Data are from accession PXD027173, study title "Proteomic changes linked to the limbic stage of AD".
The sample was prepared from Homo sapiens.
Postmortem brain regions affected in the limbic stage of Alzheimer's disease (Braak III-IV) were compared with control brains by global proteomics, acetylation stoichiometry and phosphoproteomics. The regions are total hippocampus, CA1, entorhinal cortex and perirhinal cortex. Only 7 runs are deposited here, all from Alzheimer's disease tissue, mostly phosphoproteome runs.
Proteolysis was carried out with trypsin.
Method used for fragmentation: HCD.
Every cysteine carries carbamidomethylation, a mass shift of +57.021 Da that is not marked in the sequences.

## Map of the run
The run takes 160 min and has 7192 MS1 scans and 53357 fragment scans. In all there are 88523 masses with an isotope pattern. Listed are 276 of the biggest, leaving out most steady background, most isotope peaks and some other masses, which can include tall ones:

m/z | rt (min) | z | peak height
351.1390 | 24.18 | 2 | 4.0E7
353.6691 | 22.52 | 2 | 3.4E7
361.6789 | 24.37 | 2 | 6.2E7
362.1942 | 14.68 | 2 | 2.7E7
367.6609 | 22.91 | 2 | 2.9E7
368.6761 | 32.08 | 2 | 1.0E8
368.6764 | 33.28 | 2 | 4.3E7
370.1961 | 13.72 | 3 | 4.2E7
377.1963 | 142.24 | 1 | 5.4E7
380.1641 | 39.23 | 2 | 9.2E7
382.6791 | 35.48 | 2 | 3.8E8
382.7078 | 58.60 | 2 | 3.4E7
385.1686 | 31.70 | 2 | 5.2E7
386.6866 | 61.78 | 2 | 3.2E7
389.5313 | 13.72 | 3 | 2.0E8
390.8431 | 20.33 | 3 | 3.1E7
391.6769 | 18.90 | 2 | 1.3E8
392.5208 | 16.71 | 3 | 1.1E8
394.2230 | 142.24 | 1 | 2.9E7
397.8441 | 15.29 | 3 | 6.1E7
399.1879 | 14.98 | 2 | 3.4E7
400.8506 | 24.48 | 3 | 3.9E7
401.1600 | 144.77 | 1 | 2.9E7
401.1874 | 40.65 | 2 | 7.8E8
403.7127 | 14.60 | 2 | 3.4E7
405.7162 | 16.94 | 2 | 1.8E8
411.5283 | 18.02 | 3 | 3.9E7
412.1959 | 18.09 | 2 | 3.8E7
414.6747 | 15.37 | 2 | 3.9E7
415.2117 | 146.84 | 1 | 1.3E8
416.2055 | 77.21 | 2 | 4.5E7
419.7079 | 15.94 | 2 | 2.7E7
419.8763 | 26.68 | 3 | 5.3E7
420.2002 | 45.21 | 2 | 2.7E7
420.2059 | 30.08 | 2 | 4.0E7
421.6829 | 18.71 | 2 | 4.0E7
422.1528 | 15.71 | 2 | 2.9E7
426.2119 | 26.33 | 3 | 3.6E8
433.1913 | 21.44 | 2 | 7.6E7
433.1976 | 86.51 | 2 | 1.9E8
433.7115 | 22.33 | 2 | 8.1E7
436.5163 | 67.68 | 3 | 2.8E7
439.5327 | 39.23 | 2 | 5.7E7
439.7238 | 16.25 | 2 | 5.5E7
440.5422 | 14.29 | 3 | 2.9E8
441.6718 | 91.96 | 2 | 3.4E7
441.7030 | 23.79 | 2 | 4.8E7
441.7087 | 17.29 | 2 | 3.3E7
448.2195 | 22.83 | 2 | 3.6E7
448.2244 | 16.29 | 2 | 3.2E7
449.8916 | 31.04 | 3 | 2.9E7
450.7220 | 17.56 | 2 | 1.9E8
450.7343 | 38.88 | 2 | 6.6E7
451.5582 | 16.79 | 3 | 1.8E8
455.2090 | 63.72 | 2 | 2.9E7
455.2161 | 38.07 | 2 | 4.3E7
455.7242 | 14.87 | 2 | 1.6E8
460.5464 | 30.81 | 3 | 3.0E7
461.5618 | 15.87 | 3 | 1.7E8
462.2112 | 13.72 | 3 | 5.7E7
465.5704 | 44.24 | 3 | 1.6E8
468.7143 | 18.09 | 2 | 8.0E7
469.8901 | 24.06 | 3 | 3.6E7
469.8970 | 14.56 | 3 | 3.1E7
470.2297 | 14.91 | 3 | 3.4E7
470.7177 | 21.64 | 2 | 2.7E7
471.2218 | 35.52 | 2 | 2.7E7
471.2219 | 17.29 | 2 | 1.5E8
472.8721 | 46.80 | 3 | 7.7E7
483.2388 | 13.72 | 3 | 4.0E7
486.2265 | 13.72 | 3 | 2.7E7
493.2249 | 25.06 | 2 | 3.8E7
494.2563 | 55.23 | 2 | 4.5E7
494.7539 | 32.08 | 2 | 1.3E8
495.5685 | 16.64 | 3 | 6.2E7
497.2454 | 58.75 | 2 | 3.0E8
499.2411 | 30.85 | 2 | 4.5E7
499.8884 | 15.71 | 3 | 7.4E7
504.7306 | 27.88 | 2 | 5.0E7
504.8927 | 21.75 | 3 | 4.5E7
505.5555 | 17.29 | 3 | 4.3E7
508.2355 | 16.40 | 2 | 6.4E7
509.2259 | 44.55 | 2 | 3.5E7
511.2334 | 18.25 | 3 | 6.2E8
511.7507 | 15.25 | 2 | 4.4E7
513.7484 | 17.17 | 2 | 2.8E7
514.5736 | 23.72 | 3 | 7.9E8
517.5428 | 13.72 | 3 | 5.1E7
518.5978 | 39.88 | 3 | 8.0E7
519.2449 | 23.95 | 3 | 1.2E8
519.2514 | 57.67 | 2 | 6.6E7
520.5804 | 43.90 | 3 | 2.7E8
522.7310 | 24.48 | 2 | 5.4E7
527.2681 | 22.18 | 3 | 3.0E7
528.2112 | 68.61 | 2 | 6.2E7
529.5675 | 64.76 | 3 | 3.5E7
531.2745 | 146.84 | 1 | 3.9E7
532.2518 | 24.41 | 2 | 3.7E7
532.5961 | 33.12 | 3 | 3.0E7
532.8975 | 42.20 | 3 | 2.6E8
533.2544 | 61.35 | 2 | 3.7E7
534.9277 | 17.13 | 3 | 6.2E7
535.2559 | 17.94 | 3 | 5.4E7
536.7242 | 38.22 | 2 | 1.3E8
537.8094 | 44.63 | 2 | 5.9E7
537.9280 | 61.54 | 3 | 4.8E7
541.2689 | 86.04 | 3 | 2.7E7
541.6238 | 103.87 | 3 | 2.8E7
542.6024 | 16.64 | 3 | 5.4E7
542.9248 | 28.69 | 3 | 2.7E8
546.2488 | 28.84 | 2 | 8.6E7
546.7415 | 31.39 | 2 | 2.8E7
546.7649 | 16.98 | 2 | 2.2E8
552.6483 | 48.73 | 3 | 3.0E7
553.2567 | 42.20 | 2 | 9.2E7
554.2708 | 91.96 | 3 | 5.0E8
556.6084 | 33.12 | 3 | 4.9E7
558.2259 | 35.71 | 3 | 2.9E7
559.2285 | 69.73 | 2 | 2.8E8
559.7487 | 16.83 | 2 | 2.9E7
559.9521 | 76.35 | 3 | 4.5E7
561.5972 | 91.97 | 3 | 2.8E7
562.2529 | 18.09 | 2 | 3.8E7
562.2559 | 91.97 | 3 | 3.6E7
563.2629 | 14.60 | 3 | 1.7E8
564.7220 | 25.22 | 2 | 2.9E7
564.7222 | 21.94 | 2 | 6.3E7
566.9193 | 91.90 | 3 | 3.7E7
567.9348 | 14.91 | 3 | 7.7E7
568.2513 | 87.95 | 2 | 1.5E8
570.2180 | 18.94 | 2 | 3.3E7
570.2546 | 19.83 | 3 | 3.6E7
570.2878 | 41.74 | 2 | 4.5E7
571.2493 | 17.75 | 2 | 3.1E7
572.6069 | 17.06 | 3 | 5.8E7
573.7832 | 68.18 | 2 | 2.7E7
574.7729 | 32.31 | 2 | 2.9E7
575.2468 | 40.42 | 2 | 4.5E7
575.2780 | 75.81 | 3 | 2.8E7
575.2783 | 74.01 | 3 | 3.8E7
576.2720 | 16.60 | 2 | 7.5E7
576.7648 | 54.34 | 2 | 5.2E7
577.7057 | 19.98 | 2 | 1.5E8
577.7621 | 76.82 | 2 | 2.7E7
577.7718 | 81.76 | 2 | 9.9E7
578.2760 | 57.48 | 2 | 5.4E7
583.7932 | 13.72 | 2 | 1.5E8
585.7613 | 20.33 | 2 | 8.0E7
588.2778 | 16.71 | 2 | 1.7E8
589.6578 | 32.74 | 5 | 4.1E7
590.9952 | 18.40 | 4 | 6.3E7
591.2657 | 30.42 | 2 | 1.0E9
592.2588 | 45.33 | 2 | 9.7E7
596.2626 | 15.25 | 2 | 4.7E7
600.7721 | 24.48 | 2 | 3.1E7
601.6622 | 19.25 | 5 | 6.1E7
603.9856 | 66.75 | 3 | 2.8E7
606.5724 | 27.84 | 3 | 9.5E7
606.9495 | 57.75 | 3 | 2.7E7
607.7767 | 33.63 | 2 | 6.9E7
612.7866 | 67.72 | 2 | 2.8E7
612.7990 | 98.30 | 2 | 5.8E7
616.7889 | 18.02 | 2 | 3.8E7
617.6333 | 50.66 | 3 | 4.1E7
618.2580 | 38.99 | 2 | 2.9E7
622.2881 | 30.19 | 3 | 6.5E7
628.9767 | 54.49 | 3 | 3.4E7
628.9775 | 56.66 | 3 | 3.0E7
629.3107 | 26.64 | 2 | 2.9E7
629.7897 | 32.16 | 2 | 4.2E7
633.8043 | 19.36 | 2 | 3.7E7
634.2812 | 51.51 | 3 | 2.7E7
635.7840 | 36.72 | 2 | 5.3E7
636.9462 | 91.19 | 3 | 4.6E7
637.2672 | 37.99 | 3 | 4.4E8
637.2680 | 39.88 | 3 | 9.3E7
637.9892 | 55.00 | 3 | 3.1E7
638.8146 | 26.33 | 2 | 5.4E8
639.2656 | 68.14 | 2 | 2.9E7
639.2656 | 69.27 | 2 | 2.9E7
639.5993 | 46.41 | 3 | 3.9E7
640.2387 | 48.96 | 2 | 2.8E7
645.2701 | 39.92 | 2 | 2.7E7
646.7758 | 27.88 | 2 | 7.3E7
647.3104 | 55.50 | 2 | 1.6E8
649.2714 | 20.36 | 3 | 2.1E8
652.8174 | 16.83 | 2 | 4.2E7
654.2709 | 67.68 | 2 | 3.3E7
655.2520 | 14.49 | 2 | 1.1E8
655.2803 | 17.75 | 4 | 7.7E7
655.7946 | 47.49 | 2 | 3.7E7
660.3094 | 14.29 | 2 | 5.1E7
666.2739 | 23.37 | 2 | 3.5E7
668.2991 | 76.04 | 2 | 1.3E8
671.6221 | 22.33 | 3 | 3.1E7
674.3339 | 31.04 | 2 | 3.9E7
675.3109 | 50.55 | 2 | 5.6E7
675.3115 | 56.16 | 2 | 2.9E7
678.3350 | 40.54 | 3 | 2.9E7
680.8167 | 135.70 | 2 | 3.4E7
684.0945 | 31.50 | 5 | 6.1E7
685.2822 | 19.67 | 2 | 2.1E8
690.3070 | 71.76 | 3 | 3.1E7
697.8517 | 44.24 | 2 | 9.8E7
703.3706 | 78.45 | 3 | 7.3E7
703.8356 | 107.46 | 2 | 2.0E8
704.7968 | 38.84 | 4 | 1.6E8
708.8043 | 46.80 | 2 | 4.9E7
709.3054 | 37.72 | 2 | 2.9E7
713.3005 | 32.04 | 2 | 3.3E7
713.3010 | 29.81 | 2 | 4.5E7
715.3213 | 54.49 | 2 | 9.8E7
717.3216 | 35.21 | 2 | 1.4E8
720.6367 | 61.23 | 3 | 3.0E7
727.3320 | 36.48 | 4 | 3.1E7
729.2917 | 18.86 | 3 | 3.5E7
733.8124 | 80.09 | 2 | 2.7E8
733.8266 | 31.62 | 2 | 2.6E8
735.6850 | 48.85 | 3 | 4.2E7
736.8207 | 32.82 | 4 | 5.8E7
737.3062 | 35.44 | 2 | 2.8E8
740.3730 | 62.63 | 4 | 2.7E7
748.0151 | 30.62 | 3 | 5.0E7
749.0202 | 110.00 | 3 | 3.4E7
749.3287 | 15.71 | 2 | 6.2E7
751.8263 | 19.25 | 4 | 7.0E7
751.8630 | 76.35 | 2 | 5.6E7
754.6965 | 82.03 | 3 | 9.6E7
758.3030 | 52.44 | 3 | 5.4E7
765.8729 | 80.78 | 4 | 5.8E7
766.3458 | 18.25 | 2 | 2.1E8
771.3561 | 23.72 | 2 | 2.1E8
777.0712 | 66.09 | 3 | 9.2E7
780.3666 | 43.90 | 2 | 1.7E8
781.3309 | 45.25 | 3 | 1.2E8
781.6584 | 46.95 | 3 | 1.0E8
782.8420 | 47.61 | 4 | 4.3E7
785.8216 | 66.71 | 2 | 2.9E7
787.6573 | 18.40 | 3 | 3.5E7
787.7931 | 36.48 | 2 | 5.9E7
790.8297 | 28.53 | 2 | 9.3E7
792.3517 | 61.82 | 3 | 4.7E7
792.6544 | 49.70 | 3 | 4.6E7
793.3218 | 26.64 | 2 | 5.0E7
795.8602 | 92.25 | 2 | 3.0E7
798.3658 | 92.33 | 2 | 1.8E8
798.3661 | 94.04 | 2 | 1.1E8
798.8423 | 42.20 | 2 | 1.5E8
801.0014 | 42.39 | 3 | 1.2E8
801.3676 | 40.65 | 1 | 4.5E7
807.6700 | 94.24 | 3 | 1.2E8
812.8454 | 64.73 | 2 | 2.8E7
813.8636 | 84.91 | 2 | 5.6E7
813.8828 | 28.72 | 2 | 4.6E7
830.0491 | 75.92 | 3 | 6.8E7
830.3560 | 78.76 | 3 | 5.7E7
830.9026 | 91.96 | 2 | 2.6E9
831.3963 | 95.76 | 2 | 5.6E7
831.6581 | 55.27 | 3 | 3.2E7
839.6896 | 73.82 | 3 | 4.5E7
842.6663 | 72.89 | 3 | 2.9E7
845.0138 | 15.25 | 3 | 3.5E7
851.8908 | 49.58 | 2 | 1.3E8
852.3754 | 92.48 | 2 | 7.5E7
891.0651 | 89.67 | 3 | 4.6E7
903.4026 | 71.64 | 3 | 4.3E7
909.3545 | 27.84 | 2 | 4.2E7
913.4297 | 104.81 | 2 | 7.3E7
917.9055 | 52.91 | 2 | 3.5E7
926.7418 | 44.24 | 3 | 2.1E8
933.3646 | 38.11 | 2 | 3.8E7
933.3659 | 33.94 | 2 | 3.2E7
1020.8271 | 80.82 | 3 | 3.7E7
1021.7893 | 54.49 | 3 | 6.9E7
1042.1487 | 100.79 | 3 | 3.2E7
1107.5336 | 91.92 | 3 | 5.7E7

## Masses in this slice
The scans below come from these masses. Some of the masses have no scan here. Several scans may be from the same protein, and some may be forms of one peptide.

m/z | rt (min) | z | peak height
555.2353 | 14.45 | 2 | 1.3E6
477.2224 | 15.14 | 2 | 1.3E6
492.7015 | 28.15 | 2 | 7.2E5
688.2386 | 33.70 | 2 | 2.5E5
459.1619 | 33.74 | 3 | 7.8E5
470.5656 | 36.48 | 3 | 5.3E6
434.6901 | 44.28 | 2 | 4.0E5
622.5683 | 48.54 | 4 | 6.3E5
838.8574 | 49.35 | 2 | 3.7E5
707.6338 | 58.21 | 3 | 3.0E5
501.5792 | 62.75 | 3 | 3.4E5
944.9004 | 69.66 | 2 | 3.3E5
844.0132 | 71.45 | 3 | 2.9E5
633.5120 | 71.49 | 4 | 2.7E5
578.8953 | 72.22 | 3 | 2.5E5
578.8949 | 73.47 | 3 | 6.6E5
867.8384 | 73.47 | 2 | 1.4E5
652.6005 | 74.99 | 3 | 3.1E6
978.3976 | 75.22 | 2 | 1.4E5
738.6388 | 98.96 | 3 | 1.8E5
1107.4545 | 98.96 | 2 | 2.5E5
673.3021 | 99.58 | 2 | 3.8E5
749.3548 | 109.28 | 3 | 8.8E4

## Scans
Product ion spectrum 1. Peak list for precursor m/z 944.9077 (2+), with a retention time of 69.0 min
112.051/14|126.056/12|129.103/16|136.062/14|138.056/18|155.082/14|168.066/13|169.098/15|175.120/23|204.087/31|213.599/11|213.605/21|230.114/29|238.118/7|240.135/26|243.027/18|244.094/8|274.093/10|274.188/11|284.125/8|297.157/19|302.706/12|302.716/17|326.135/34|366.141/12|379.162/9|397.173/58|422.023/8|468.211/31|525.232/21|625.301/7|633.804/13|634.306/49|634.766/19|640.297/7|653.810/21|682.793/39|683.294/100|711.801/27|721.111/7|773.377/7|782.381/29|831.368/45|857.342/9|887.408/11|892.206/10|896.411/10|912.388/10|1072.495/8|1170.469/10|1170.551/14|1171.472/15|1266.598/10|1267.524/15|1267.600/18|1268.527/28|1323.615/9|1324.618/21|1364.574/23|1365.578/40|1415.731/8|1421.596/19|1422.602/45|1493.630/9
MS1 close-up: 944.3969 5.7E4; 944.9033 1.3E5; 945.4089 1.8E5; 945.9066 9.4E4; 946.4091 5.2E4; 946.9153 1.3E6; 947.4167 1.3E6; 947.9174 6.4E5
Peaks accounted for: 175.120 (y1+), 274.188 (y2+), 857.342 (y7+), 1170.469 (y10+), 1267.524 (y11+), 1364.574 (y12+), 682.793 (y12++), 1421.596 (y13+), 326.135 (b3+), 397.173 (b4+), 468.211 (b5+), 525.232 (b6+), 1072.495 (y10-H3PO4+), 1266.598 (y12-H3PO4+), 633.804 (y12-H3PO4++), 1323.615 (y13-H3PO4+), 379.162 (b4-H2O+), 240.135 (PAA internal), 284.125 (DPA internal), 297.157 (PAAG internal)
Peptide call: (+42.01)-ADPAAGPPPSEGEES(+79.97)TVR (0.70); else (+42.01)-ADPAAGPPPSEGEEST(+79.97)VR (0.30)
From: Protein kinase C beta type (PRKCB, P05771)

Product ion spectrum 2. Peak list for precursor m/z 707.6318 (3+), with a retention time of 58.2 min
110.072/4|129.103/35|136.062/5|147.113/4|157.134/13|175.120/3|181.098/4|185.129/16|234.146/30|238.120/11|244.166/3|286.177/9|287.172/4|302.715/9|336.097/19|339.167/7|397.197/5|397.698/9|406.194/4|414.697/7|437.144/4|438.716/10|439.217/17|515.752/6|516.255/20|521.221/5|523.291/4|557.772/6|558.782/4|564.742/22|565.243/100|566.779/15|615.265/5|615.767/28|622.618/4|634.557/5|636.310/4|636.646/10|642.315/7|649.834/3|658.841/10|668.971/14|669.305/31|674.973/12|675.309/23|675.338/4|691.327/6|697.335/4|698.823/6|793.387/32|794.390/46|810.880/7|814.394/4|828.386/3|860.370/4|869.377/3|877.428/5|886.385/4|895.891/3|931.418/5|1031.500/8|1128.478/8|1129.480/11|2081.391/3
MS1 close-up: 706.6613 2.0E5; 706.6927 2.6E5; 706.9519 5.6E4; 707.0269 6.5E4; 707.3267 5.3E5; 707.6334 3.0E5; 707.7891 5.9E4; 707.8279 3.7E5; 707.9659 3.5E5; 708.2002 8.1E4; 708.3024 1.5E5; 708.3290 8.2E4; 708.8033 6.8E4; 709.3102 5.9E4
Peaks accounted for: 147.113 (y1+), 234.146 (y2+), 406.194 (y4+), 521.221 (y5+), 691.327 (y7+), 828.386 (y8+), 414.697 (y8++), 287.172 (b3+), 129.103 (y1-H2O+), 615.265 (b6-NH3+), 814.394 (b8-H3PO4+), 674.973 (parent-H3PO4+++), 110.072 (immonium H), 675.309 (parent-H3PO4+++ isotope)
Peptide call: SAKSEES(+79.97)LTS(+79.97)LHAVDGDSK (0.30); else SAKSEESLT(+79.97)S(+79.97)LHAVDGDSK (0.25); else SAKSEES(+79.97)LT(+79.97)SLHAVDGDSK (0.15); else SAKS(+79.97)EESLTS(+79.97)LHAVDGDSK (0.10)
From: Rho GTPase-activating protein 32 (ARHGAP32, A7KAX9), if the peptide is right

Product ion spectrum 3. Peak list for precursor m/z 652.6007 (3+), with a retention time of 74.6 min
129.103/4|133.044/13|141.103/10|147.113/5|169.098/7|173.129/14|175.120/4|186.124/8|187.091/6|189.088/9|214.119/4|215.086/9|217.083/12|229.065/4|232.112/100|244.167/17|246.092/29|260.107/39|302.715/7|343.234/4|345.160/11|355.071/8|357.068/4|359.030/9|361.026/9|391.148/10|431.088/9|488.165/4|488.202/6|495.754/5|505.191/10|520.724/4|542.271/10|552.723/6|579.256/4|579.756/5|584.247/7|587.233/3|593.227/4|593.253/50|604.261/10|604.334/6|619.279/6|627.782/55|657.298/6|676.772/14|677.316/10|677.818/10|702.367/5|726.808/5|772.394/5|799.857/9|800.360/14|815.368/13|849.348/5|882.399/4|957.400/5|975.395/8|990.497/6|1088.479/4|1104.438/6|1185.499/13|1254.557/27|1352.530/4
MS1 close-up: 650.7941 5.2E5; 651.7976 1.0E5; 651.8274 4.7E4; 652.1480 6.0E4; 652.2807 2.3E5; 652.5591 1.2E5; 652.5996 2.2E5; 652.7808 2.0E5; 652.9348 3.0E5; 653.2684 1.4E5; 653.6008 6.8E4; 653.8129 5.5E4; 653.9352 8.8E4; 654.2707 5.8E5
Peaks accounted for: 175.120 (y1+), 542.271 (y4+), 657.298 (y5+), 815.368 (y7+), 975.395 (y8+), 488.202 (y8++), 1088.479 (y9+), 1352.530 (y11+), 676.772 (y11++), 260.107 (b2+), 391.148 (b3+), 505.191 (b4+), 604.261 (b5+), 579.256 (y10-H3PO4++), 1254.557 (y11-H3PO4+), 627.782 (y11-H3PO4++), 677.316 (y12-H3PO4++), 799.857 (y14-H3PO4++), 488.165 (b4-NH3+), 587.233 (b5-NH3+), 133.044 (a1+), 232.112 (a2+), 186.124 (NV-CO internal), 189.088 (TD-CO internal), 214.119 (NV internal), 217.083 (TD internal), 246.092 (MN internal), 345.160 (VMN internal), 579.756 (y10-H3PO4++ isotope), 677.818 (y12-H3PO4++ isotope), 800.360 (y14-H3PO4++ isotope)
Peptide call: CVMNVPS(+79.97)LCGTDHTER (0.99)
From: Protein kinase C beta type (PRKCB, P05771)

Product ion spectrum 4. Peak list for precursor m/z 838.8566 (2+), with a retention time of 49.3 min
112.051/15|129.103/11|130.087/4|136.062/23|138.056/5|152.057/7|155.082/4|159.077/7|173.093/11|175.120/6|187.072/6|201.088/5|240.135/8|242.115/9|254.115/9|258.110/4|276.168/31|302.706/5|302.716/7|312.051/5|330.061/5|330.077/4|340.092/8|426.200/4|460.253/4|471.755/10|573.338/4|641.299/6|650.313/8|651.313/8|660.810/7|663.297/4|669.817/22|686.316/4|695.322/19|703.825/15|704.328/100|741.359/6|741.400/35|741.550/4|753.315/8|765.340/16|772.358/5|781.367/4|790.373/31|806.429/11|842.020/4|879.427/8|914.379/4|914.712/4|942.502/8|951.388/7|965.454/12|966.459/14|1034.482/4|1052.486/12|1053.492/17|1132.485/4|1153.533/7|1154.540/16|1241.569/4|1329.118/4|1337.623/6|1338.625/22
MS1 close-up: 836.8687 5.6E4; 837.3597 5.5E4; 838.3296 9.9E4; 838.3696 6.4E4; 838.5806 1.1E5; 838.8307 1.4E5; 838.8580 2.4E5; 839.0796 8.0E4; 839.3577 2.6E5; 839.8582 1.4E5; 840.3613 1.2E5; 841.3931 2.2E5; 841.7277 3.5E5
Peaks accounted for: 175.120 (y1+), 276.168 (y2+), 650.313 (y6+), 765.340 (y7+), 965.454 (y9+), 1052.486 (y10+), 1153.533 (y11+), 1337.623 (y13+), 173.093 (b2+), 340.092 (b3+), 1034.482 (y10-H2O+), 703.825 (y14-H3PO4++), 155.082 (b2-H2O+), 242.115 (b3-H3PO4+), 426.200 (b5-H3PO4+), 966.459 (y9+ isotope)
Peptide call: TAS(+79.97)PSTSSIDSATDTR (0.99)
From: Arf-GAP with coiled-coil, ANK repeat and PH domain-containing protein 3 (ACAP3, Q96P50)

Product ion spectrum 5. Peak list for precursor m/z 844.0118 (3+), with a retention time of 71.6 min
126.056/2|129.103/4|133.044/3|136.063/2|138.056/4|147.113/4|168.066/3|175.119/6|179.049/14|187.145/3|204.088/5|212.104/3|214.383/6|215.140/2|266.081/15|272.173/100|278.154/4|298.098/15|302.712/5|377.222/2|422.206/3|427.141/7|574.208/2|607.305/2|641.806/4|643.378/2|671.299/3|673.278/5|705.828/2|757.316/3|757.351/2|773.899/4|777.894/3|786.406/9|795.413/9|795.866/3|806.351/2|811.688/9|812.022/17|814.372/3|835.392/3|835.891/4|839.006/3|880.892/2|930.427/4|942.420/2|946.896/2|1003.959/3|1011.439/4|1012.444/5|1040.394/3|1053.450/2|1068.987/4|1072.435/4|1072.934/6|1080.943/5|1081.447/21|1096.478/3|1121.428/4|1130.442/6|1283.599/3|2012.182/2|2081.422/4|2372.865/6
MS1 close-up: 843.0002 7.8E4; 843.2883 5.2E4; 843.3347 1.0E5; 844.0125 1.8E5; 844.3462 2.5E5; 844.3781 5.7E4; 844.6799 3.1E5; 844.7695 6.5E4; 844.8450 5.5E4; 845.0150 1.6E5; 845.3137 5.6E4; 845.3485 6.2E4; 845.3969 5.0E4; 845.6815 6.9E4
Peaks accounted for: 175.119 (y1+), 272.173 (y2+), 757.351 (y7+), 814.372 (y8+), 641.806 (y13++), 298.098 (b2+), 427.141 (b3+), 574.208 (b4+), 673.278 (b5+), 1080.943 (b20-H3PO4++), 1121.428 (b20-NH3++), 133.044 (a1+)
Peptide call: CHEFVTFS(+79.97)CPGADKGPASDDPR (0.60); else CHEFVT(+79.97)FSCPGADKGPASDDPR (0.30)
From: Protein kinase C beta type (PRKCB, P05771)

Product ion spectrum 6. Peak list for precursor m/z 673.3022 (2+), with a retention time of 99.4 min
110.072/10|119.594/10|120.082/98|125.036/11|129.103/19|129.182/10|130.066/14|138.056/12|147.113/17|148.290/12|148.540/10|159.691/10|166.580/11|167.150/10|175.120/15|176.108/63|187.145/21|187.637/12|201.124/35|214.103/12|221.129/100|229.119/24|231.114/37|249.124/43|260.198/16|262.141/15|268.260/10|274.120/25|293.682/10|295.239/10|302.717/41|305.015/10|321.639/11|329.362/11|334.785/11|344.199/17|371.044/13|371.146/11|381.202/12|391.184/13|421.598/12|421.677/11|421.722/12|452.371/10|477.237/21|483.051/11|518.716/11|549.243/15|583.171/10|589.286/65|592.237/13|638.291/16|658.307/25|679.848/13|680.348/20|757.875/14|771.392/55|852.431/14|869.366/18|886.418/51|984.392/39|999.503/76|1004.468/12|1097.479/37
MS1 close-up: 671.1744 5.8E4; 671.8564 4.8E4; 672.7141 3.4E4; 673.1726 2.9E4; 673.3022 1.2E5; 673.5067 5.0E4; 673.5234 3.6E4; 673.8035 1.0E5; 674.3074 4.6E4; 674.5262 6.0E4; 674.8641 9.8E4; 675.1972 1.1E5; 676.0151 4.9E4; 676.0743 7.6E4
Peaks accounted for: 147.113 (y1+), 262.141 (y2+), 391.184 (y3+), 589.286 (y5+), 869.366 (y7+), 984.392 (y8+), 1097.479 (y9+), 549.243 (y9++), 249.124 (b2+), 477.237 (b4+), 129.103 (y1-H2O+), 658.307 (y6-H3PO4+), 771.392 (y7-H3PO4+), 886.418 (y8-H3PO4+), 999.503 (y9-H3PO4+), 231.114 (b2-H2O+), 344.199 (b3-H2O+), 221.129 (a2+), 201.124 (LD-CO internal), 229.119 (LD internal), 120.082 (immonium F)
Peptide call: FTLDLS(+79.97)PTEDK (0.99)
From: Rho GTPase-activating protein 32 (ARHGAP32, A7KAX9)

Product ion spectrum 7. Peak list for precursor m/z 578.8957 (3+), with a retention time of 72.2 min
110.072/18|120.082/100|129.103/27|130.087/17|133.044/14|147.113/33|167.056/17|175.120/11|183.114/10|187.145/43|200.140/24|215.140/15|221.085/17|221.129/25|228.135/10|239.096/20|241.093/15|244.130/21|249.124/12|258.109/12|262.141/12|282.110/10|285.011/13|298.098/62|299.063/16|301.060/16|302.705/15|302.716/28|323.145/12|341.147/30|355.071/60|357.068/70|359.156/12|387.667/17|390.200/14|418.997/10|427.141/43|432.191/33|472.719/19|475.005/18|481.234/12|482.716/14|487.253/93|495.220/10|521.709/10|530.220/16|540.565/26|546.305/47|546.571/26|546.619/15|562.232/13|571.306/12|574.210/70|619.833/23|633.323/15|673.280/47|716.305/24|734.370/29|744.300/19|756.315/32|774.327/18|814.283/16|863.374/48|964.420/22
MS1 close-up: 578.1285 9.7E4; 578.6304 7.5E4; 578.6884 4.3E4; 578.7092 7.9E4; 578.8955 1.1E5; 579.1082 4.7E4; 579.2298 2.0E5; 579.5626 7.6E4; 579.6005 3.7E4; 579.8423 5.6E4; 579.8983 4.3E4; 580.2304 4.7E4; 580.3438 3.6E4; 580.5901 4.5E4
Peaks accounted for: 147.113 (y1+), 262.141 (y2+), 390.200 (y4+), 487.253 (y5+), 244.130 (y5++), 814.283 (y7+), 298.098 (b2+), 427.141 (b3+), 574.210 (b4+), 673.280 (b5+), 774.327 (b6+), 387.667 (b6++), 129.103 (y1-H2O+), 130.087 (y1-NH3+), 716.305 (y7-H3PO4+), 863.374 (y8-H3PO4+), 432.191 (y8-H3PO4++), 964.420 (y9-H3PO4+), 482.716 (y9-H3PO4++), 756.315 (b6-H2O+), 133.044 (a1+), 221.129 (TF-CO internal), 249.124 (TF internal), 341.147 (PGAD internal), 110.072 (immonium H), 120.082 (immonium F)
Peptide call: CHEFVTFS(+79.97)CPGADK (0.99)
From: Protein kinase C beta type (PRKCB, P05771) (or a close relative)

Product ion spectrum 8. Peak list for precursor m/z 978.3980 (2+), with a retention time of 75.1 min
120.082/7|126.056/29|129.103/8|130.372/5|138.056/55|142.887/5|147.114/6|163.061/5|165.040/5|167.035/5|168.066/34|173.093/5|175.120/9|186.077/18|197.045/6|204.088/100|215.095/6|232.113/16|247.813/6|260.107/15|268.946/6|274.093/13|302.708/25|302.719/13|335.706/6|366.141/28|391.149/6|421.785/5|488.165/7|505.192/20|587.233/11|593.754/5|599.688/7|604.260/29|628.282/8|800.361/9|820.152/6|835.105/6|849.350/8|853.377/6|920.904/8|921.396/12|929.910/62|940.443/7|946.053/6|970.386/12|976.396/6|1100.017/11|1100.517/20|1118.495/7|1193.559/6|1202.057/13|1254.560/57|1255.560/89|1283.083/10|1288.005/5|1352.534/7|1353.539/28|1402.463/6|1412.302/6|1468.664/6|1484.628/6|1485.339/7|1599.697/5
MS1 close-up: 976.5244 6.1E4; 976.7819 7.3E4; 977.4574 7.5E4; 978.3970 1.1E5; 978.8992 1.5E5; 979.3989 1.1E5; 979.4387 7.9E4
Peaks accounted for: 175.120 (y1+), 1352.534 (y11+), 260.107 (b2+), 391.149 (b3+), 505.192 (b4+), 604.260 (b5+), 1254.560 (y11-H3PO4+), 488.165 (b4-NH3+), 587.233 (b5-NH3+), 232.113 (a2+)
Peptide call: CVMNVPSLCGTDHT(+79.97)ER (0.35); else CVMNVPSLCGT(+79.97)DHTER (0.35); else CVMNVPS(+79.97)LCGTDHTER (0.20)
From: Protein kinase C beta type (PRKCB, P05771)

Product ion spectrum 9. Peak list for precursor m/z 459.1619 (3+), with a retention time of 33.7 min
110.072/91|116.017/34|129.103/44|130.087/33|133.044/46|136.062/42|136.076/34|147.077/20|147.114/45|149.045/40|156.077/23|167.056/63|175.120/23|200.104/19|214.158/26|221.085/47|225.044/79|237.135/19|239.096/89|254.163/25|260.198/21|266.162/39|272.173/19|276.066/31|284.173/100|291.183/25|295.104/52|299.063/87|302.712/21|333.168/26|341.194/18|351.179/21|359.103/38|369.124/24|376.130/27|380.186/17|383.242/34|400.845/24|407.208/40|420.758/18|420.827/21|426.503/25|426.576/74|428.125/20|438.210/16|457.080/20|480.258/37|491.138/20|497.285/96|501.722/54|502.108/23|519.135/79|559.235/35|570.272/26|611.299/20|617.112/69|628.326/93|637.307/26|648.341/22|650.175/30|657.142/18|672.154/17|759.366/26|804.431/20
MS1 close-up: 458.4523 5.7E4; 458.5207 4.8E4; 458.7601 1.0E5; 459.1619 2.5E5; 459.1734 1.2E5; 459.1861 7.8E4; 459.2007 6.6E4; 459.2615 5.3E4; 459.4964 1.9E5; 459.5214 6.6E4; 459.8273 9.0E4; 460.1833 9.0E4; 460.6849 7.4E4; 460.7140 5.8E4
Peaks accounted for: 147.114 (y1+), 284.173 (y2+), 383.242 (y3+), 497.285 (y4+), 628.326 (y5+), 759.366 (y6+), 380.186 (y6++), 276.066 (b2+), 457.080 (b3+), 617.112 (b4+), 129.103 (y1-H2O+), 130.087 (y1-NH3+), 266.162 (y2-H2O+), 480.258 (y4-NH3+), 611.299 (y5-NH3+), 501.722 (y8-H3PO4++), 559.235 (y9-H3PO4++), 359.103 (b3-H3PO4+), 519.135 (b4-H3PO4+), 650.175 (b5-H3PO4+), 133.044 (a1+), 426.503 (parent-H3PO4+++), 237.135 (VH internal), 351.179 (NVH internal), 110.072 (immonium H)
Peptide call: CDT(+79.97)CMMNVHK (0.99)
From: Protein kinase C beta type (PRKCB, P05771)

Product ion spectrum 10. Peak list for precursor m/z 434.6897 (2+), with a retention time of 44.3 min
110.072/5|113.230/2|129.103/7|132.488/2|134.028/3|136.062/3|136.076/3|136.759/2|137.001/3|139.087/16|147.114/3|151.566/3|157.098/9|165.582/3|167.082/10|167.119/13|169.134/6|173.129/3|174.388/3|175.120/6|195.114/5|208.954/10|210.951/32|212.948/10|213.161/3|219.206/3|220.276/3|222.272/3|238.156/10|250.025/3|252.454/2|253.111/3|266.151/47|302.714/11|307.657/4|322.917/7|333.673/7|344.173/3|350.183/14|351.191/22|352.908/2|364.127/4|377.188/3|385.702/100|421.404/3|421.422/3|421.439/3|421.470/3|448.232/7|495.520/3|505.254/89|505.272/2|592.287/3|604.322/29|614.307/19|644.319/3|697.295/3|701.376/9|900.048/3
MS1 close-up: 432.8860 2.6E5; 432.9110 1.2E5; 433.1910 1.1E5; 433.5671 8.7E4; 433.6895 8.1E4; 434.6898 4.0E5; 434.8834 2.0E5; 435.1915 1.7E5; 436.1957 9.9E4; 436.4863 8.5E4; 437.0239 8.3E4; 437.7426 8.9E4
Peaks accounted for: 175.120 (y1+), 448.232 (y3+), 505.254 (y4+), 604.322 (y5+), 701.376 (y6+), 351.191 (y6++), 364.127 (b3+), 344.173 (y2-NH3+), 167.082 (b2-H3PO4+), 266.151 (b3-H3PO4+), 385.702 (parent-H3PO4++), 129.103 (VG-CO internal), 157.098 (VG internal)
Peptide call: S(+79.97)PVGSWR (0.99)
From: Rho GTPase-activating protein 32 (ARHGAP32, A7KAX9)

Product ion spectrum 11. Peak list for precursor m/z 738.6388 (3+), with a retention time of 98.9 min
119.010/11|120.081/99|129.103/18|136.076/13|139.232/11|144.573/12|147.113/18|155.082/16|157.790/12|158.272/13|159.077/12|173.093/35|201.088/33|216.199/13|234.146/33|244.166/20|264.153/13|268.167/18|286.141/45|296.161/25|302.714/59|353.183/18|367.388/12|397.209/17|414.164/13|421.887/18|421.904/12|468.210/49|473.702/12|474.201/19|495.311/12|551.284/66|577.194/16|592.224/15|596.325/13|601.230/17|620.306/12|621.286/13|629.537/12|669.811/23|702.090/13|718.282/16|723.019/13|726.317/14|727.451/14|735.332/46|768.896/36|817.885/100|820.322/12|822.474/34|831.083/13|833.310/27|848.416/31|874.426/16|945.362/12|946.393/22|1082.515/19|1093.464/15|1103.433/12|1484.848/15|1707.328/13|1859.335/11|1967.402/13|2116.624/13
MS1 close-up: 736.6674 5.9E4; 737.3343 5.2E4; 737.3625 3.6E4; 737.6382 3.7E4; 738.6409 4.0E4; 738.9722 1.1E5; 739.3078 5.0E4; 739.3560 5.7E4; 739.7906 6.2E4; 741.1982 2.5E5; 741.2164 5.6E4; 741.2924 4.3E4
Peaks accounted for: 147.113 (y1+), 234.146 (y2+), 397.209 (y3+), 551.284 (y5+), 718.282 (y6+), 833.310 (y7+), 946.393 (y8+), 473.702 (y8++), 1093.464 (y9+), 201.088 (b2+), 577.194 (b5+), 129.103 (y1-H2O+), 620.306 (y6-H3PO4+), 735.332 (y7-H3PO4+), 848.416 (y8-H3PO4+), 1082.515 (y10-H3PO4+), 945.362 (b9-H2O+), 1103.433 (b11-H2O+), 173.093 (a2+), 120.081 (immonium F), 136.076 (immonium Y)
Peptide call: AESECLESGASFLDS(+79.97)PGYSK (0.99)
From: Rho GTPase-activating protein 32 (ARHGAP32, A7KAX9)

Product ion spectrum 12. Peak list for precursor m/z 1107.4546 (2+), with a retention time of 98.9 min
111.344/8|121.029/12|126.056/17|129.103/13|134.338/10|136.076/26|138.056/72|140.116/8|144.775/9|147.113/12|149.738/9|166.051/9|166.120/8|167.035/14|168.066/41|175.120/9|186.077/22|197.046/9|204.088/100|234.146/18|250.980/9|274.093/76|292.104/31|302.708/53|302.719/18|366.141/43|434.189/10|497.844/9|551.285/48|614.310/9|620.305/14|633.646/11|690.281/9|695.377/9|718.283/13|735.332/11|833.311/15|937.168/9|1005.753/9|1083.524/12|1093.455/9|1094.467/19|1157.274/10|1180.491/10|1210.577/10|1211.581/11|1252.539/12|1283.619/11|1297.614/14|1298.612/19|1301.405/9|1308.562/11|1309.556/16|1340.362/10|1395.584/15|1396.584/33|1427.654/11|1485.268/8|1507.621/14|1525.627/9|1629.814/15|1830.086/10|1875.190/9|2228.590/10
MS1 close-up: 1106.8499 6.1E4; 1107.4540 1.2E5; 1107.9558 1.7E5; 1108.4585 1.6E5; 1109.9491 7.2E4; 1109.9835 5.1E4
Same neutral mass as scan 11, in a different charge state and at about the same time. The peaks in common include scan 11's y1+, y2+, y5+, y6+, y7+ and y9+.
Peaks accounted for: 147.113 (y1+), 234.146 (y2+), 551.285 (y5+), 718.283 (y6+), 833.311 (y7+), 1093.455 (y9+), 1180.491 (y10+), 1308.562 (y12+), 1395.584 (y13+), 690.281 (b6+), 129.103 (y1-H2O+), 620.305 (y6-H3PO4+), 735.332 (y7-H3PO4+), 1210.577 (y12-H3PO4+), 1297.614 (y13-H3PO4+), 136.076 (immonium Y), 1211.581 (y12-H3PO4+ isotope), 1298.612 (y13-H3PO4+ isotope), 1309.556 (y12+ isotope)
Peptide call: AESECLESGASFLDS(+79.97)PGYSK (0.99)
From: Rho GTPase-activating protein 32 (ARHGAP32, A7KAX9)

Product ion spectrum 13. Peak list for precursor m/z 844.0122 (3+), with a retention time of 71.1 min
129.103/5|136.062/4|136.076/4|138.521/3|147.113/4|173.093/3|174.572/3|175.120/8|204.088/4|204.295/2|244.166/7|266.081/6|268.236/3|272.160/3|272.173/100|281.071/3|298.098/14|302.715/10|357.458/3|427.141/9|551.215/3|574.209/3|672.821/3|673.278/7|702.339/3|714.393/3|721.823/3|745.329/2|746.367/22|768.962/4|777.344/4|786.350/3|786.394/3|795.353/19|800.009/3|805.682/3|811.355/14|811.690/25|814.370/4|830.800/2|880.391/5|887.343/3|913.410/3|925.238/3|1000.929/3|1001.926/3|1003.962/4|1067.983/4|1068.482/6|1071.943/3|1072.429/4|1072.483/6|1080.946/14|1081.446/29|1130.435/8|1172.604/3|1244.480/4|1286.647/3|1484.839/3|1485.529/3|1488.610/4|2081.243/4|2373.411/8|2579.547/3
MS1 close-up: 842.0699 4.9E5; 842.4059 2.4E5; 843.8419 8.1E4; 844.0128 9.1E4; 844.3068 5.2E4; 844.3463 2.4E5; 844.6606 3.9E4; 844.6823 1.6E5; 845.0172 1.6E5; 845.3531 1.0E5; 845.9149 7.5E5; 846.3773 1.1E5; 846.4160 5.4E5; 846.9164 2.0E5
Against scan 7, this peptide measures about 795.35 Da heavier. Recurring here: that scan's b2+, b3+, b4+ and b5+.
Peaks accounted for: 175.120 (y1+), 272.173 (y2+), 814.370 (y8+), 721.823 (y14++), 298.098 (b2+), 427.141 (b3+), 574.209 (b4+), 673.278 (b5+), 887.343 (b15++), 1072.429 (b19++), 880.391 (y17-H3PO4++), 1067.983 (y20-H3PO4++), 1080.946 (b20-H3PO4++), 811.355 (parent-H3PO4+++), 811.690 (parent-H3PO4+++ isotope), 1068.482 (y20-H3PO4++ isotope), 1081.446 (b20-H3PO4++ isotope)
Peptide call: CHEFVTFS(+79.97)CPGADKGPASDDPR (0.60); else CHEFVT(+79.97)FSCPGADKGPASDDPR (0.30)
From: Protein kinase C beta type (PRKCB, P05771)

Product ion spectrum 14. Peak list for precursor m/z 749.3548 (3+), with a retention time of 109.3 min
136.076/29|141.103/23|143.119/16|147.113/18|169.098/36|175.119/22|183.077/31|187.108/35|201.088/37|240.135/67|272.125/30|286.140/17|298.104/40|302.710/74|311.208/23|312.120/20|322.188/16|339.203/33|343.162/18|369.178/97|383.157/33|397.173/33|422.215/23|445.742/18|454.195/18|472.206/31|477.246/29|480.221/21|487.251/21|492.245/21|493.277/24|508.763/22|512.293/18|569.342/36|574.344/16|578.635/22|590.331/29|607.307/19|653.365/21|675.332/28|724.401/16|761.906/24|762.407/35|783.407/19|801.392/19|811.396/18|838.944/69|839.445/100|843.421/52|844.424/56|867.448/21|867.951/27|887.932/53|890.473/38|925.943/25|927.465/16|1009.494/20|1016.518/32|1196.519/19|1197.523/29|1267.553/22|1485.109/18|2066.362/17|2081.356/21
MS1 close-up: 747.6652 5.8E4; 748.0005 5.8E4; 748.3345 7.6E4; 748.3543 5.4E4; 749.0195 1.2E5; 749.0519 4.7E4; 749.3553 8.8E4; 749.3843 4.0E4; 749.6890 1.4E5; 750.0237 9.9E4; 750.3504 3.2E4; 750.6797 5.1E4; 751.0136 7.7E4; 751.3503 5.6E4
Peaks accounted for: 175.119 (y1+), 322.188 (y2+), 890.473 (y7+), 445.742 (y7++), 887.932 (y17++), 201.088 (b2+), 472.206 (b5+), 1016.518 (y9-H3PO4+), 508.763 (y9-H3PO4++), 761.906 (y15-H3PO4++), 838.944 (y17-H3PO4++), 183.077 (b2-H2O+), 312.120 (b3-H2O+), 383.157 (b4-H2O+), 454.195 (b5-H2O+), 240.135 (AAP internal), 272.125 (AEA internal), 339.203 (PGAL internal), 343.162 (AEAA internal), 369.178 (EAAP internal), 477.246 (PGPPGA internal), 762.407 (y15-H3PO4++ isotope), 839.445 (y17-H3PO4++ isotope)
Peptide call: EAEAAPGPPGALAGS(+79.97)PTELQFR (0.90)
From: Arf-GAP with coiled-coil, ANK repeat and PH domain-containing protein 3 (ACAP3, Q96P50)

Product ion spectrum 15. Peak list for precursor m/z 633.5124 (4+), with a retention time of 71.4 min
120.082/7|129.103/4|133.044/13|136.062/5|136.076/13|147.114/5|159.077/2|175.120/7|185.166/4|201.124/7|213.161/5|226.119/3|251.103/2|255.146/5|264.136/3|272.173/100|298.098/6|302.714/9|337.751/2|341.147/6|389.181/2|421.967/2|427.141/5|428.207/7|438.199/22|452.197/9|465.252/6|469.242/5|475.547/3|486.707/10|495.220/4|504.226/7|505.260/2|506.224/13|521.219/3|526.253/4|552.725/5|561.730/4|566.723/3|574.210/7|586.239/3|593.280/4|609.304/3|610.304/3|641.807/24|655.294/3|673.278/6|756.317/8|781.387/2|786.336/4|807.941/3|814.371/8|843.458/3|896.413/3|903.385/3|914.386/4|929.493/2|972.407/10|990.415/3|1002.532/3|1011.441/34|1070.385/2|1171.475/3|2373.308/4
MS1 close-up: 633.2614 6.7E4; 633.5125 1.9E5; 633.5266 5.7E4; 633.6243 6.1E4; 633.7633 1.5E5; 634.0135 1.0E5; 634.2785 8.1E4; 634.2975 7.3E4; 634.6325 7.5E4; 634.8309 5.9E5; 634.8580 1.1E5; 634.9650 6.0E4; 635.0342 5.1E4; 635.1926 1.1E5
Peaks accounted for: 175.120 (y1+), 272.173 (y2+), 814.371 (y8+), 593.280 (y12++), 641.807 (y13++), 428.207 (y13+++), 298.098 (b2+), 427.141 (b3+), 574.210 (b4+), 673.278 (b5+), 255.146 (y2-NH3+), 756.317 (b6-H3PO4+), 903.385 (b7-H3PO4+), 452.197 (b7-H3PO4++), 990.415 (b8-H3PO4+), 1070.385 (b8-H2O+), 133.044 (a1+), 159.077 (AS internal), 226.119 (PGA internal), 341.147 (PGAD internal), 469.242 (PGADK internal), 120.082 (immonium F)
Peptide call: CHEFVT(+79.97)FSCPGADKGPASDDPR selected as M+1 (0.95)
From: Protein kinase C beta type (PRKCB, P05771)

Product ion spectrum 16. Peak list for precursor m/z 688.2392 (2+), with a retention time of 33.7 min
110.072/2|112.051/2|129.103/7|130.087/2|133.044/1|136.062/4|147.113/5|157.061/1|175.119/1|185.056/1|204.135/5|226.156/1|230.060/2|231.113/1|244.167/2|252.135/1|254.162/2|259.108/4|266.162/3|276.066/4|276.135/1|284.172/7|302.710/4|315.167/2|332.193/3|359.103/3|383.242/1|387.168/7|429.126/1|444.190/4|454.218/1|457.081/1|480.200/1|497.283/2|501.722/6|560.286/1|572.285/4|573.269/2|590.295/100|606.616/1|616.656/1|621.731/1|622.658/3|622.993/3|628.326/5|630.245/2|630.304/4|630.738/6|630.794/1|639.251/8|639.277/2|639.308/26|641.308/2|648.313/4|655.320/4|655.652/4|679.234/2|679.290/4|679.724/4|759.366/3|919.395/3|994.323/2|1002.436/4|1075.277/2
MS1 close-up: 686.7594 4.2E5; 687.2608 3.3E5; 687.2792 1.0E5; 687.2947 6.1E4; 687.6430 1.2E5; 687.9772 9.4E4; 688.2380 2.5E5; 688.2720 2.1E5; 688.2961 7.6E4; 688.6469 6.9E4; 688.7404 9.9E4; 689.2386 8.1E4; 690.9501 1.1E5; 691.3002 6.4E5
The same neutral mass as scan 9, at another charge and at about the same time. The peaks in common include scan 9's b2+, b3+, y1+, y2+, y3+, y4+, y5+ and y6+.
Peaks accounted for: 147.113 (y1+), 284.172 (y2+), 383.242 (y3+), 497.283 (y4+), 628.326 (y5+), 759.366 (y6+), 919.395 (y7+), 276.066 (b2+), 457.081 (b3+), 129.103 (y1-H2O+), 130.087 (y1-NH3+), 266.162 (y2-H2O+), 1002.436 (y8-H3PO4+), 501.722 (y8-H3PO4++), 359.103 (b3-H3PO4+), 994.323 (b8-H3PO4+), 1075.277 (b8-NH3+), 133.044 (a1+), 639.251 (parent-H3PO4++), 679.234 (parent-H2O++), 679.724 (parent-NH3++), 110.072 (immonium H)
Peptide call: CDT(+79.97)CMMNVHK (0.99)
From: Protein kinase C beta type (PRKCB, P05771)

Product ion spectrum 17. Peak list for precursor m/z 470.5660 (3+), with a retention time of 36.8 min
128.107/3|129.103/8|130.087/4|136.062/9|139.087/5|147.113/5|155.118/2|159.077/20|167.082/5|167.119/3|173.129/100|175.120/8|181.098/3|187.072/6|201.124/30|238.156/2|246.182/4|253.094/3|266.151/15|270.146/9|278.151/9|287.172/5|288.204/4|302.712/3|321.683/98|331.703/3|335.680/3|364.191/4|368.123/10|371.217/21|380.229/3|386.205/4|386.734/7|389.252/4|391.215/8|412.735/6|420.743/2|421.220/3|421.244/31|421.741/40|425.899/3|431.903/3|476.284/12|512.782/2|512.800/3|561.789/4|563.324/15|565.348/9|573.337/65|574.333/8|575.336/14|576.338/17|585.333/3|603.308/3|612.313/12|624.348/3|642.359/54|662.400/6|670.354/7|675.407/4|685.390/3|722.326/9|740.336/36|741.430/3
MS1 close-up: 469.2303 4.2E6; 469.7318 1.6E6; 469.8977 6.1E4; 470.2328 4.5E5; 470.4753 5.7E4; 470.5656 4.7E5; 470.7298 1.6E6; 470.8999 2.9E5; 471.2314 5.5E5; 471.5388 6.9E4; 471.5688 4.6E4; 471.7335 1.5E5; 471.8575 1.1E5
Peaks accounted for: 147.113 (y1+), 246.182 (y2+), 561.789 (y9++), 612.313 (y10++), 187.072 (b2+), 129.103 (y1-H2O+), 130.087 (y1-NH3+), 512.800 (y9-H3PO4++), 563.324 (y10-H3PO4++), 603.308 (y10-H2O++), 159.077 (a2+)
Peptide call: DATNRS(+79.97)PTQIVK (0.65); else DATNRSPT(+79.97)QIVK (0.25)
From: Rho GTPase-activating protein 32 (ARHGAP32, A7KAX9)

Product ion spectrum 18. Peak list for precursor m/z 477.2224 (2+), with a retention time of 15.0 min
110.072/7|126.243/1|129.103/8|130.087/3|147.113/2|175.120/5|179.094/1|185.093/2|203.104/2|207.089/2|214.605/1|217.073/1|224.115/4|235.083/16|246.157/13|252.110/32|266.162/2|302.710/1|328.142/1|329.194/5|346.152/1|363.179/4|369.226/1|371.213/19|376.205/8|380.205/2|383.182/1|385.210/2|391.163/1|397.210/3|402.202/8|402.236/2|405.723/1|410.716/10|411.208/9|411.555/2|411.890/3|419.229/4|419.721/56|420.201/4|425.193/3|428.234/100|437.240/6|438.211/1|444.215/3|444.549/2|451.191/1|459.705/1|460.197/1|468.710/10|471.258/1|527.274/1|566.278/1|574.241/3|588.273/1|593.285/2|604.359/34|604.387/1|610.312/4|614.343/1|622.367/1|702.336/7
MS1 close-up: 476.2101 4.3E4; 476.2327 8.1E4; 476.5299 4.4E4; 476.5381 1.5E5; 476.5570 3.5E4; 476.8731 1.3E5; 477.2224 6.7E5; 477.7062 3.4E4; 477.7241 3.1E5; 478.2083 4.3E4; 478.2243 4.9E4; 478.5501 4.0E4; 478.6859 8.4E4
Peaks accounted for: 175.120 (y1+), 246.157 (y2+), 574.241 (y4+), 702.336 (y5+), 420.201 (y6++), 252.110 (b2+), 380.205 (b3+), 527.274 (b4+), 329.194 (y3-H3PO4+), 604.359 (y5-H3PO4+), 371.213 (y6-H3PO4++), 235.083 (b2-NH3+), 363.179 (b3-NH3+), 610.312 (b5-H3PO4+), 224.115 (a2+), 428.234 (parent-H3PO4++), 468.710 (parent-NH3++), 266.162 (HK internal), 110.072 (immonium H)
Peptide call: NHKFT(+79.97)AR (0.99)
From: Protein kinase C beta type (PRKCB, P05771)

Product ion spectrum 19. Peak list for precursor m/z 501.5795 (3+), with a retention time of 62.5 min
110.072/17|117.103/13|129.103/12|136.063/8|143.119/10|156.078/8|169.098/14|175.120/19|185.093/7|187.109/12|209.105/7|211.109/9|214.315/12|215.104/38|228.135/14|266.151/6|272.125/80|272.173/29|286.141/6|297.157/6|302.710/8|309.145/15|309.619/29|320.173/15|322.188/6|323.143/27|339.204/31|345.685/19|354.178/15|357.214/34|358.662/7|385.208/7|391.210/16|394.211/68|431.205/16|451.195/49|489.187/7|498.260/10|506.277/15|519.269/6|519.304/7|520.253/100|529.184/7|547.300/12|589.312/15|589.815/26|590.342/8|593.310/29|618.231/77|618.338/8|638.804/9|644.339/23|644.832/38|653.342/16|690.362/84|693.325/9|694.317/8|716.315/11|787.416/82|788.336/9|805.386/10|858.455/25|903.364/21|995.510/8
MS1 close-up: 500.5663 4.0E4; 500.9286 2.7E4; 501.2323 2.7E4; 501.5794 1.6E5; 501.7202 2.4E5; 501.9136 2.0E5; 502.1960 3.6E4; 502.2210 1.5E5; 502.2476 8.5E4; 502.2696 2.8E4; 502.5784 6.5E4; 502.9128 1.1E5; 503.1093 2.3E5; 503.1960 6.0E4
Peaks accounted for: 175.120 (y1+), 506.277 (y4+), 593.310 (y5+), 297.157 (y5++), 690.362 (y6+), 345.685 (y6++), 787.416 (y7+), 394.211 (y7++), 858.455 (y8+), 995.510 (y9+), 498.260 (y9++), 228.135 (b2+), 323.143 (b5++), 716.315 (b6+), 358.662 (b6++), 385.208 (y7-H2O++), 589.312 (y11-H3PO4++), 653.342 (y12-H3PO4++), 693.325 (y12-H2O++), 211.109 (b2-NH3+), 547.300 (b5-H3PO4+), 618.338 (b6-H3PO4+), 266.151 (APP internal), 272.125 (PSS internal), 322.188 (LHA internal), 489.187 (S(+79.97)LHA internal), 110.072 (immonium H)
Peptide call: VQS(+79.97)LHAPPSSMIR (0.99)
From: Rho GTPase-activating protein 32 (ARHGAP32, A7KAX9)

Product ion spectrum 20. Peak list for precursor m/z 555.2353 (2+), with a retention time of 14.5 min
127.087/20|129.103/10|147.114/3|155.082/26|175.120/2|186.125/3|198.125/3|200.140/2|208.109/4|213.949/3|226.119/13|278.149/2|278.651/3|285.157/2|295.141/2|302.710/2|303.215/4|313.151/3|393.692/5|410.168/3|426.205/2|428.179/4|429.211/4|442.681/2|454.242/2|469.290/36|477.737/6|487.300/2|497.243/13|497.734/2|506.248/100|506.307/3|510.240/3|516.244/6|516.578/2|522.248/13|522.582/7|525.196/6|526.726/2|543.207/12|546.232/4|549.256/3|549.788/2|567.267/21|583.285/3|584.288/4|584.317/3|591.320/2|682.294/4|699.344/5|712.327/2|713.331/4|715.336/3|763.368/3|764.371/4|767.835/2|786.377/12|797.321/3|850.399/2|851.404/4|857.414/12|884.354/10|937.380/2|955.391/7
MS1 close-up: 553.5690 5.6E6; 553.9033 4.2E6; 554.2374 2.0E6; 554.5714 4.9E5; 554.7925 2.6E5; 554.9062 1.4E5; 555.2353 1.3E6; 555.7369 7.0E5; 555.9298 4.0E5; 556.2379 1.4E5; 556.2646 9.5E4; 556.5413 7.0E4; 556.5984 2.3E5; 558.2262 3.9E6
Peaks accounted for: 147.114 (y1+), 567.267 (y4+), 682.294 (y5+), 797.321 (y6+), 884.354 (y7+), 442.681 (y7++), 955.391 (y8+), 526.726 (y9++), 155.082 (b2+), 226.119 (b3+), 313.151 (b4+), 428.179 (b5+), 543.207 (b6+), 129.103 (y1-H2O+), 469.290 (y4-H3PO4+), 549.256 (y4-H2O+), 584.317 (y5-H3PO4+), 699.344 (y6-H3PO4+), 786.377 (y7-H3PO4+), 393.692 (y7-H3PO4++), 857.414 (y8-H3PO4+), 937.380 (y8-H2O+), 429.211 (y8-H3PO4++), 477.737 (y9-H3PO4++), 208.109 (b3-H2O+), 295.141 (b4-H2O+), 410.168 (b5-H2O+), 525.196 (b6-H2O+), 127.087 (a2+), 198.125 (a3+), 285.157 (a4+), 506.248 (parent-H3PO4++), 546.232 (parent-H2O++)
Peptide call: GPASDDPRS(+79.97)K (0.99)
From: Protein kinase C beta type (PRKCB, P05771)

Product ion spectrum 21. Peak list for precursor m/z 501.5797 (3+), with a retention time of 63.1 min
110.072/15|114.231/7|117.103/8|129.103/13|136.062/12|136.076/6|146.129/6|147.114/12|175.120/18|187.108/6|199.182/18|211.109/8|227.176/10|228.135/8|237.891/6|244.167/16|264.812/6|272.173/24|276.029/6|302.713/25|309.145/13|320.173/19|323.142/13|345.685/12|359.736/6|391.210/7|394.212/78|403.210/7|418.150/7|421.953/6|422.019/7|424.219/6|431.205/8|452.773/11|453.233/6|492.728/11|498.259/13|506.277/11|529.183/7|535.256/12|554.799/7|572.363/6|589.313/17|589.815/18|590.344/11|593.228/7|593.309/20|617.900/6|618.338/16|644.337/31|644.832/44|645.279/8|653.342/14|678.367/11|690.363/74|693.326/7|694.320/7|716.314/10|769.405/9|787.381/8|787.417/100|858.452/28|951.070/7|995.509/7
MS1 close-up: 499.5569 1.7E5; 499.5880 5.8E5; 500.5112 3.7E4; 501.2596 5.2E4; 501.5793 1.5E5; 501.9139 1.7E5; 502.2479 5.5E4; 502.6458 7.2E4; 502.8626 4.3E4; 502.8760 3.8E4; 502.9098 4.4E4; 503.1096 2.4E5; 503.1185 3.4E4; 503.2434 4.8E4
The same precursor as scan 19. Shared peaks include that scan's y5+, y6+, y6++, y7+, y7++, y8+, y9+ and y9++.
Peaks accounted for: 175.120 (y1+), 506.277 (y4+), 593.309 (y5+), 690.363 (y6+), 345.685 (y6++), 787.417 (y7+), 394.212 (y7++), 858.452 (y8+), 995.509 (y9+), 498.259 (y9++), 554.799 (y10++), 228.135 (b2+), 645.279 (b5+), 323.142 (b5++), 716.314 (b6+), 769.405 (y7-H2O+), 589.313 (y11-H3PO4++), 653.342 (y12-H3PO4++), 693.326 (y12-H2O++), 211.109 (b2-NH3+), 618.338 (b6-H3PO4+), 403.210 (HAPP internal), 418.150 (S(+79.97)LH internal), 110.072 (immonium H), 589.815 (y11-H3PO4++ isotope)
Peptide call: VQS(+79.97)LHAPPSSMIR (0.99)
From: Rho GTPase-activating protein 32 (ARHGAP32, A7KAX9)

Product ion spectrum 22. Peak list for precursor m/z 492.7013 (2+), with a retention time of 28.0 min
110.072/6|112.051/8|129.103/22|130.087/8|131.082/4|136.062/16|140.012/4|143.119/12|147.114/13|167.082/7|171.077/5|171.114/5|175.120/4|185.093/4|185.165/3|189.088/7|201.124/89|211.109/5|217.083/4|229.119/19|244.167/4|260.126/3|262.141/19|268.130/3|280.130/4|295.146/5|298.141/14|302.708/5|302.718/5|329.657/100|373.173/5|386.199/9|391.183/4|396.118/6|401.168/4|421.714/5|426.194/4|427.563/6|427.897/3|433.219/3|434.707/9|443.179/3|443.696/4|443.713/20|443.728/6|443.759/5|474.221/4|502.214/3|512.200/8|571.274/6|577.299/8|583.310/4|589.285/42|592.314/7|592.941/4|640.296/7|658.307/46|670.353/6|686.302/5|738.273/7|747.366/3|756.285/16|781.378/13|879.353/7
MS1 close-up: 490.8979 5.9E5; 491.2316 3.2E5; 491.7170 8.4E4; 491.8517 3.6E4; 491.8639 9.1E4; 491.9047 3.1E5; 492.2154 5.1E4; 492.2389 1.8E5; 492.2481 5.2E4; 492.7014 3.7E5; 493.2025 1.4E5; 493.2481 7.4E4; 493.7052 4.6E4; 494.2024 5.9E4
Relative to scan 6, this peptide measures about 361.20 Da lighter. Shared peaks include scan 6's y1+, y2+, y3+ and y5+.
Peaks accounted for: 147.114 (y1+), 262.141 (y2+), 391.183 (y3+), 589.285 (y5+), 295.146 (y5++), 756.285 (y6+), 229.119 (b2+), 396.118 (b3+), 129.103 (y1-H2O+), 130.087 (y1-NH3+), 373.173 (y3-H2O+), 474.221 (y4-H2O+), 571.274 (y5-H2O+), 658.307 (y6-H3PO4+), 738.273 (y6-H2O+), 329.657 (y6-H3PO4++), 386.199 (y7-H3PO4++), 211.109 (b2-H2O+), 298.141 (b3-H3PO4+), 201.124 (a2+), 443.713 (parent-H3PO4++), 443.179 (PTED internal)
Peptide call: DLS(+79.97)PTEDK (0.99)
From: Rho GTPase-activating protein 32 (ARHGAP32, A7KAX9)

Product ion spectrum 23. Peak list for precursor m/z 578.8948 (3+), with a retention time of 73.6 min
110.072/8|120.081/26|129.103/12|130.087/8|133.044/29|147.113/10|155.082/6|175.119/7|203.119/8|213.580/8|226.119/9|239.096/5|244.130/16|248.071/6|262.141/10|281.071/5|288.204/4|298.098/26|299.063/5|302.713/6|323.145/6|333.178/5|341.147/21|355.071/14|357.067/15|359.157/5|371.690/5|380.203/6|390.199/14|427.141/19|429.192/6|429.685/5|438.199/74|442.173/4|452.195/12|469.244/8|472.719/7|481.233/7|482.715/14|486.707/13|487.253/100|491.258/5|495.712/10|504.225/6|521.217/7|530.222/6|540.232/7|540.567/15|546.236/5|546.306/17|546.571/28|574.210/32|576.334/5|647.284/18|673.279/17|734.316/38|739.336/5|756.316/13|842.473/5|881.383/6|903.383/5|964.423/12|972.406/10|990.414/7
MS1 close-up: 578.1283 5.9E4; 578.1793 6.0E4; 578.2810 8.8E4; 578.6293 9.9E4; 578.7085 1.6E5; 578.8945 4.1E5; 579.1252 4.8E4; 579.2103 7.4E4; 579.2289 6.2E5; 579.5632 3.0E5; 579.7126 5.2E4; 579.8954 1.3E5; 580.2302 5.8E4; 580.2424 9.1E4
Same precursor as scan 7. A modification may sit on another residue here, which would move the fragments between the two sites. Recurring here: that scan's b3+, b4+, b5+, y1+, y2+, y4+, y5+ and y5++.
Peaks accounted for: 147.113 (y1+), 262.141 (y2+), 333.178 (y3+), 390.199 (y4+), 487.253 (y5+), 244.130 (y5++), 647.284 (y6+), 734.316 (y7+), 881.383 (y8+), 298.098 (b2+), 427.141 (b3+), 574.210 (b4+), 673.279 (b5+), 129.103 (y1-H2O+), 130.087 (y1-NH3+), 469.244 (y5-H2O+), 964.423 (y9-H3PO4+), 482.715 (y9-H3PO4++), 756.316 (b6-H3PO4+), 903.383 (b7-H3PO4+), 452.195 (b7-H3PO4++), 990.414 (b8-H3PO4+), 495.712 (b8-H3PO4++), 133.044 (a1+), 546.236 (parent-H3PO4+++), 155.082 (PG internal), 226.119 (PGA internal), 248.071 (SC internal), 341.147 (PGAD internal), 110.072 (immonium H), 120.081 (immonium F)
Peptide call: CHEFVT(+79.97)FSCPGADK (0.99)
From: Protein kinase C beta type (PRKCB, P05771) (or a close relative)

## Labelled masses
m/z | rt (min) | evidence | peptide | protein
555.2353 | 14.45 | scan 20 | GPASDDPRS(+79.97)K | PRKCB
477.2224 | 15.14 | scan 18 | NHKFT(+79.97)AR | PRKCB
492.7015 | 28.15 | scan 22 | DLS(+79.97)PTEDK | ARHGAP32
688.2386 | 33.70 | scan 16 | CDT(+79.97)CMMNVHK | PRKCB
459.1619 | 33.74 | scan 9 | CDT(+79.97)CMMNVHK | PRKCB
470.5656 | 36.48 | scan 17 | DATNRS(+79.97)PTQIVK (site uncertain) | ARHGAP32
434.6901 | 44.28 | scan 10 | S(+79.97)PVGSWR | ARHGAP32
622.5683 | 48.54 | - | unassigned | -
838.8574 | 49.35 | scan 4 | TAS(+79.97)PSTSSIDSATDTR | ACAP3
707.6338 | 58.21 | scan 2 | SAKSEES(+79.97)LTS(+79.97)LHAVDGDSK (only a guess) | ARHGAP32, if the peptide is right
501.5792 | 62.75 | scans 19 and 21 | VQS(+79.97)LHAPPSSMIR | ARHGAP32
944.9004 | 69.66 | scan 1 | (+42.01)-ADPAAGPPPSEGEES(+79.97)TVR (site uncertain) | PRKCB
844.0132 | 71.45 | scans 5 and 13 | CHEFVTFS(+79.97)CPGADKGPASDDPR (site uncertain) | PRKCB
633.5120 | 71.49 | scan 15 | CHEFVT(+79.97)FSCPGADKGPASDDPR selected as M+1 | PRKCB
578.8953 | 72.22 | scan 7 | CHEFVTFS(+79.97)CPGADK | PRKCB (or a close relative)
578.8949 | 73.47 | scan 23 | CHEFVT(+79.97)FSCPGADK | PRKCB (or a close relative)
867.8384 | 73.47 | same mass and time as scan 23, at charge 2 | CHEFVT(+79.97)FSCPGADK | PRKCB (or a close relative)
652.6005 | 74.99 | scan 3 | CVMNVPS(+79.97)LCGTDHTER | PRKCB
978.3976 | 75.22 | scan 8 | CVMNVPSLCGTDHT(+79.97)ER (site uncertain) | PRKCB
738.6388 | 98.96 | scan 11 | AESECLESGASFLDS(+79.97)PGYSK | ARHGAP32
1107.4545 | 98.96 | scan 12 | AESECLESGASFLDS(+79.97)PGYSK | ARHGAP32
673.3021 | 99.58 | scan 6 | FTLDLS(+79.97)PTEDK | ARHGAP32
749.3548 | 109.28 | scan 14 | EAEAAPGPPGALAGS(+79.97)PTELQFR | ACAP3

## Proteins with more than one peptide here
- Scans 1, 3, 5, 7, 8, 9, 13, 15, 16, 18, 20 and 23: 7 peptides of Protein kinase C beta type (PRKCB, P05771). These scans cover residues 2-19, 36-42, 78-101, 132-141 and 143-158 of its 671 residues. 1 of the peptides could also come from a close relative.
- Scans 4 and 14: 2 peptides of Arf-GAP with coiled-coil, ANK repeat and PH domain-containing protein 3 (ACAP3, Q96P50). These scans cover residues 381-396 and 799-820 of its 834 residues.
- Scans 6, 10, 11, 12, 17, 19, 21 and 22: 6 peptides of Rho GTPase-activating protein 32 (ARHGAP32, A7KAX9). These scans cover residues 655-661, 807-826, 866-876, 947-958 and 1583-1595 of its 2087 residues. Scan 2 may belong here too.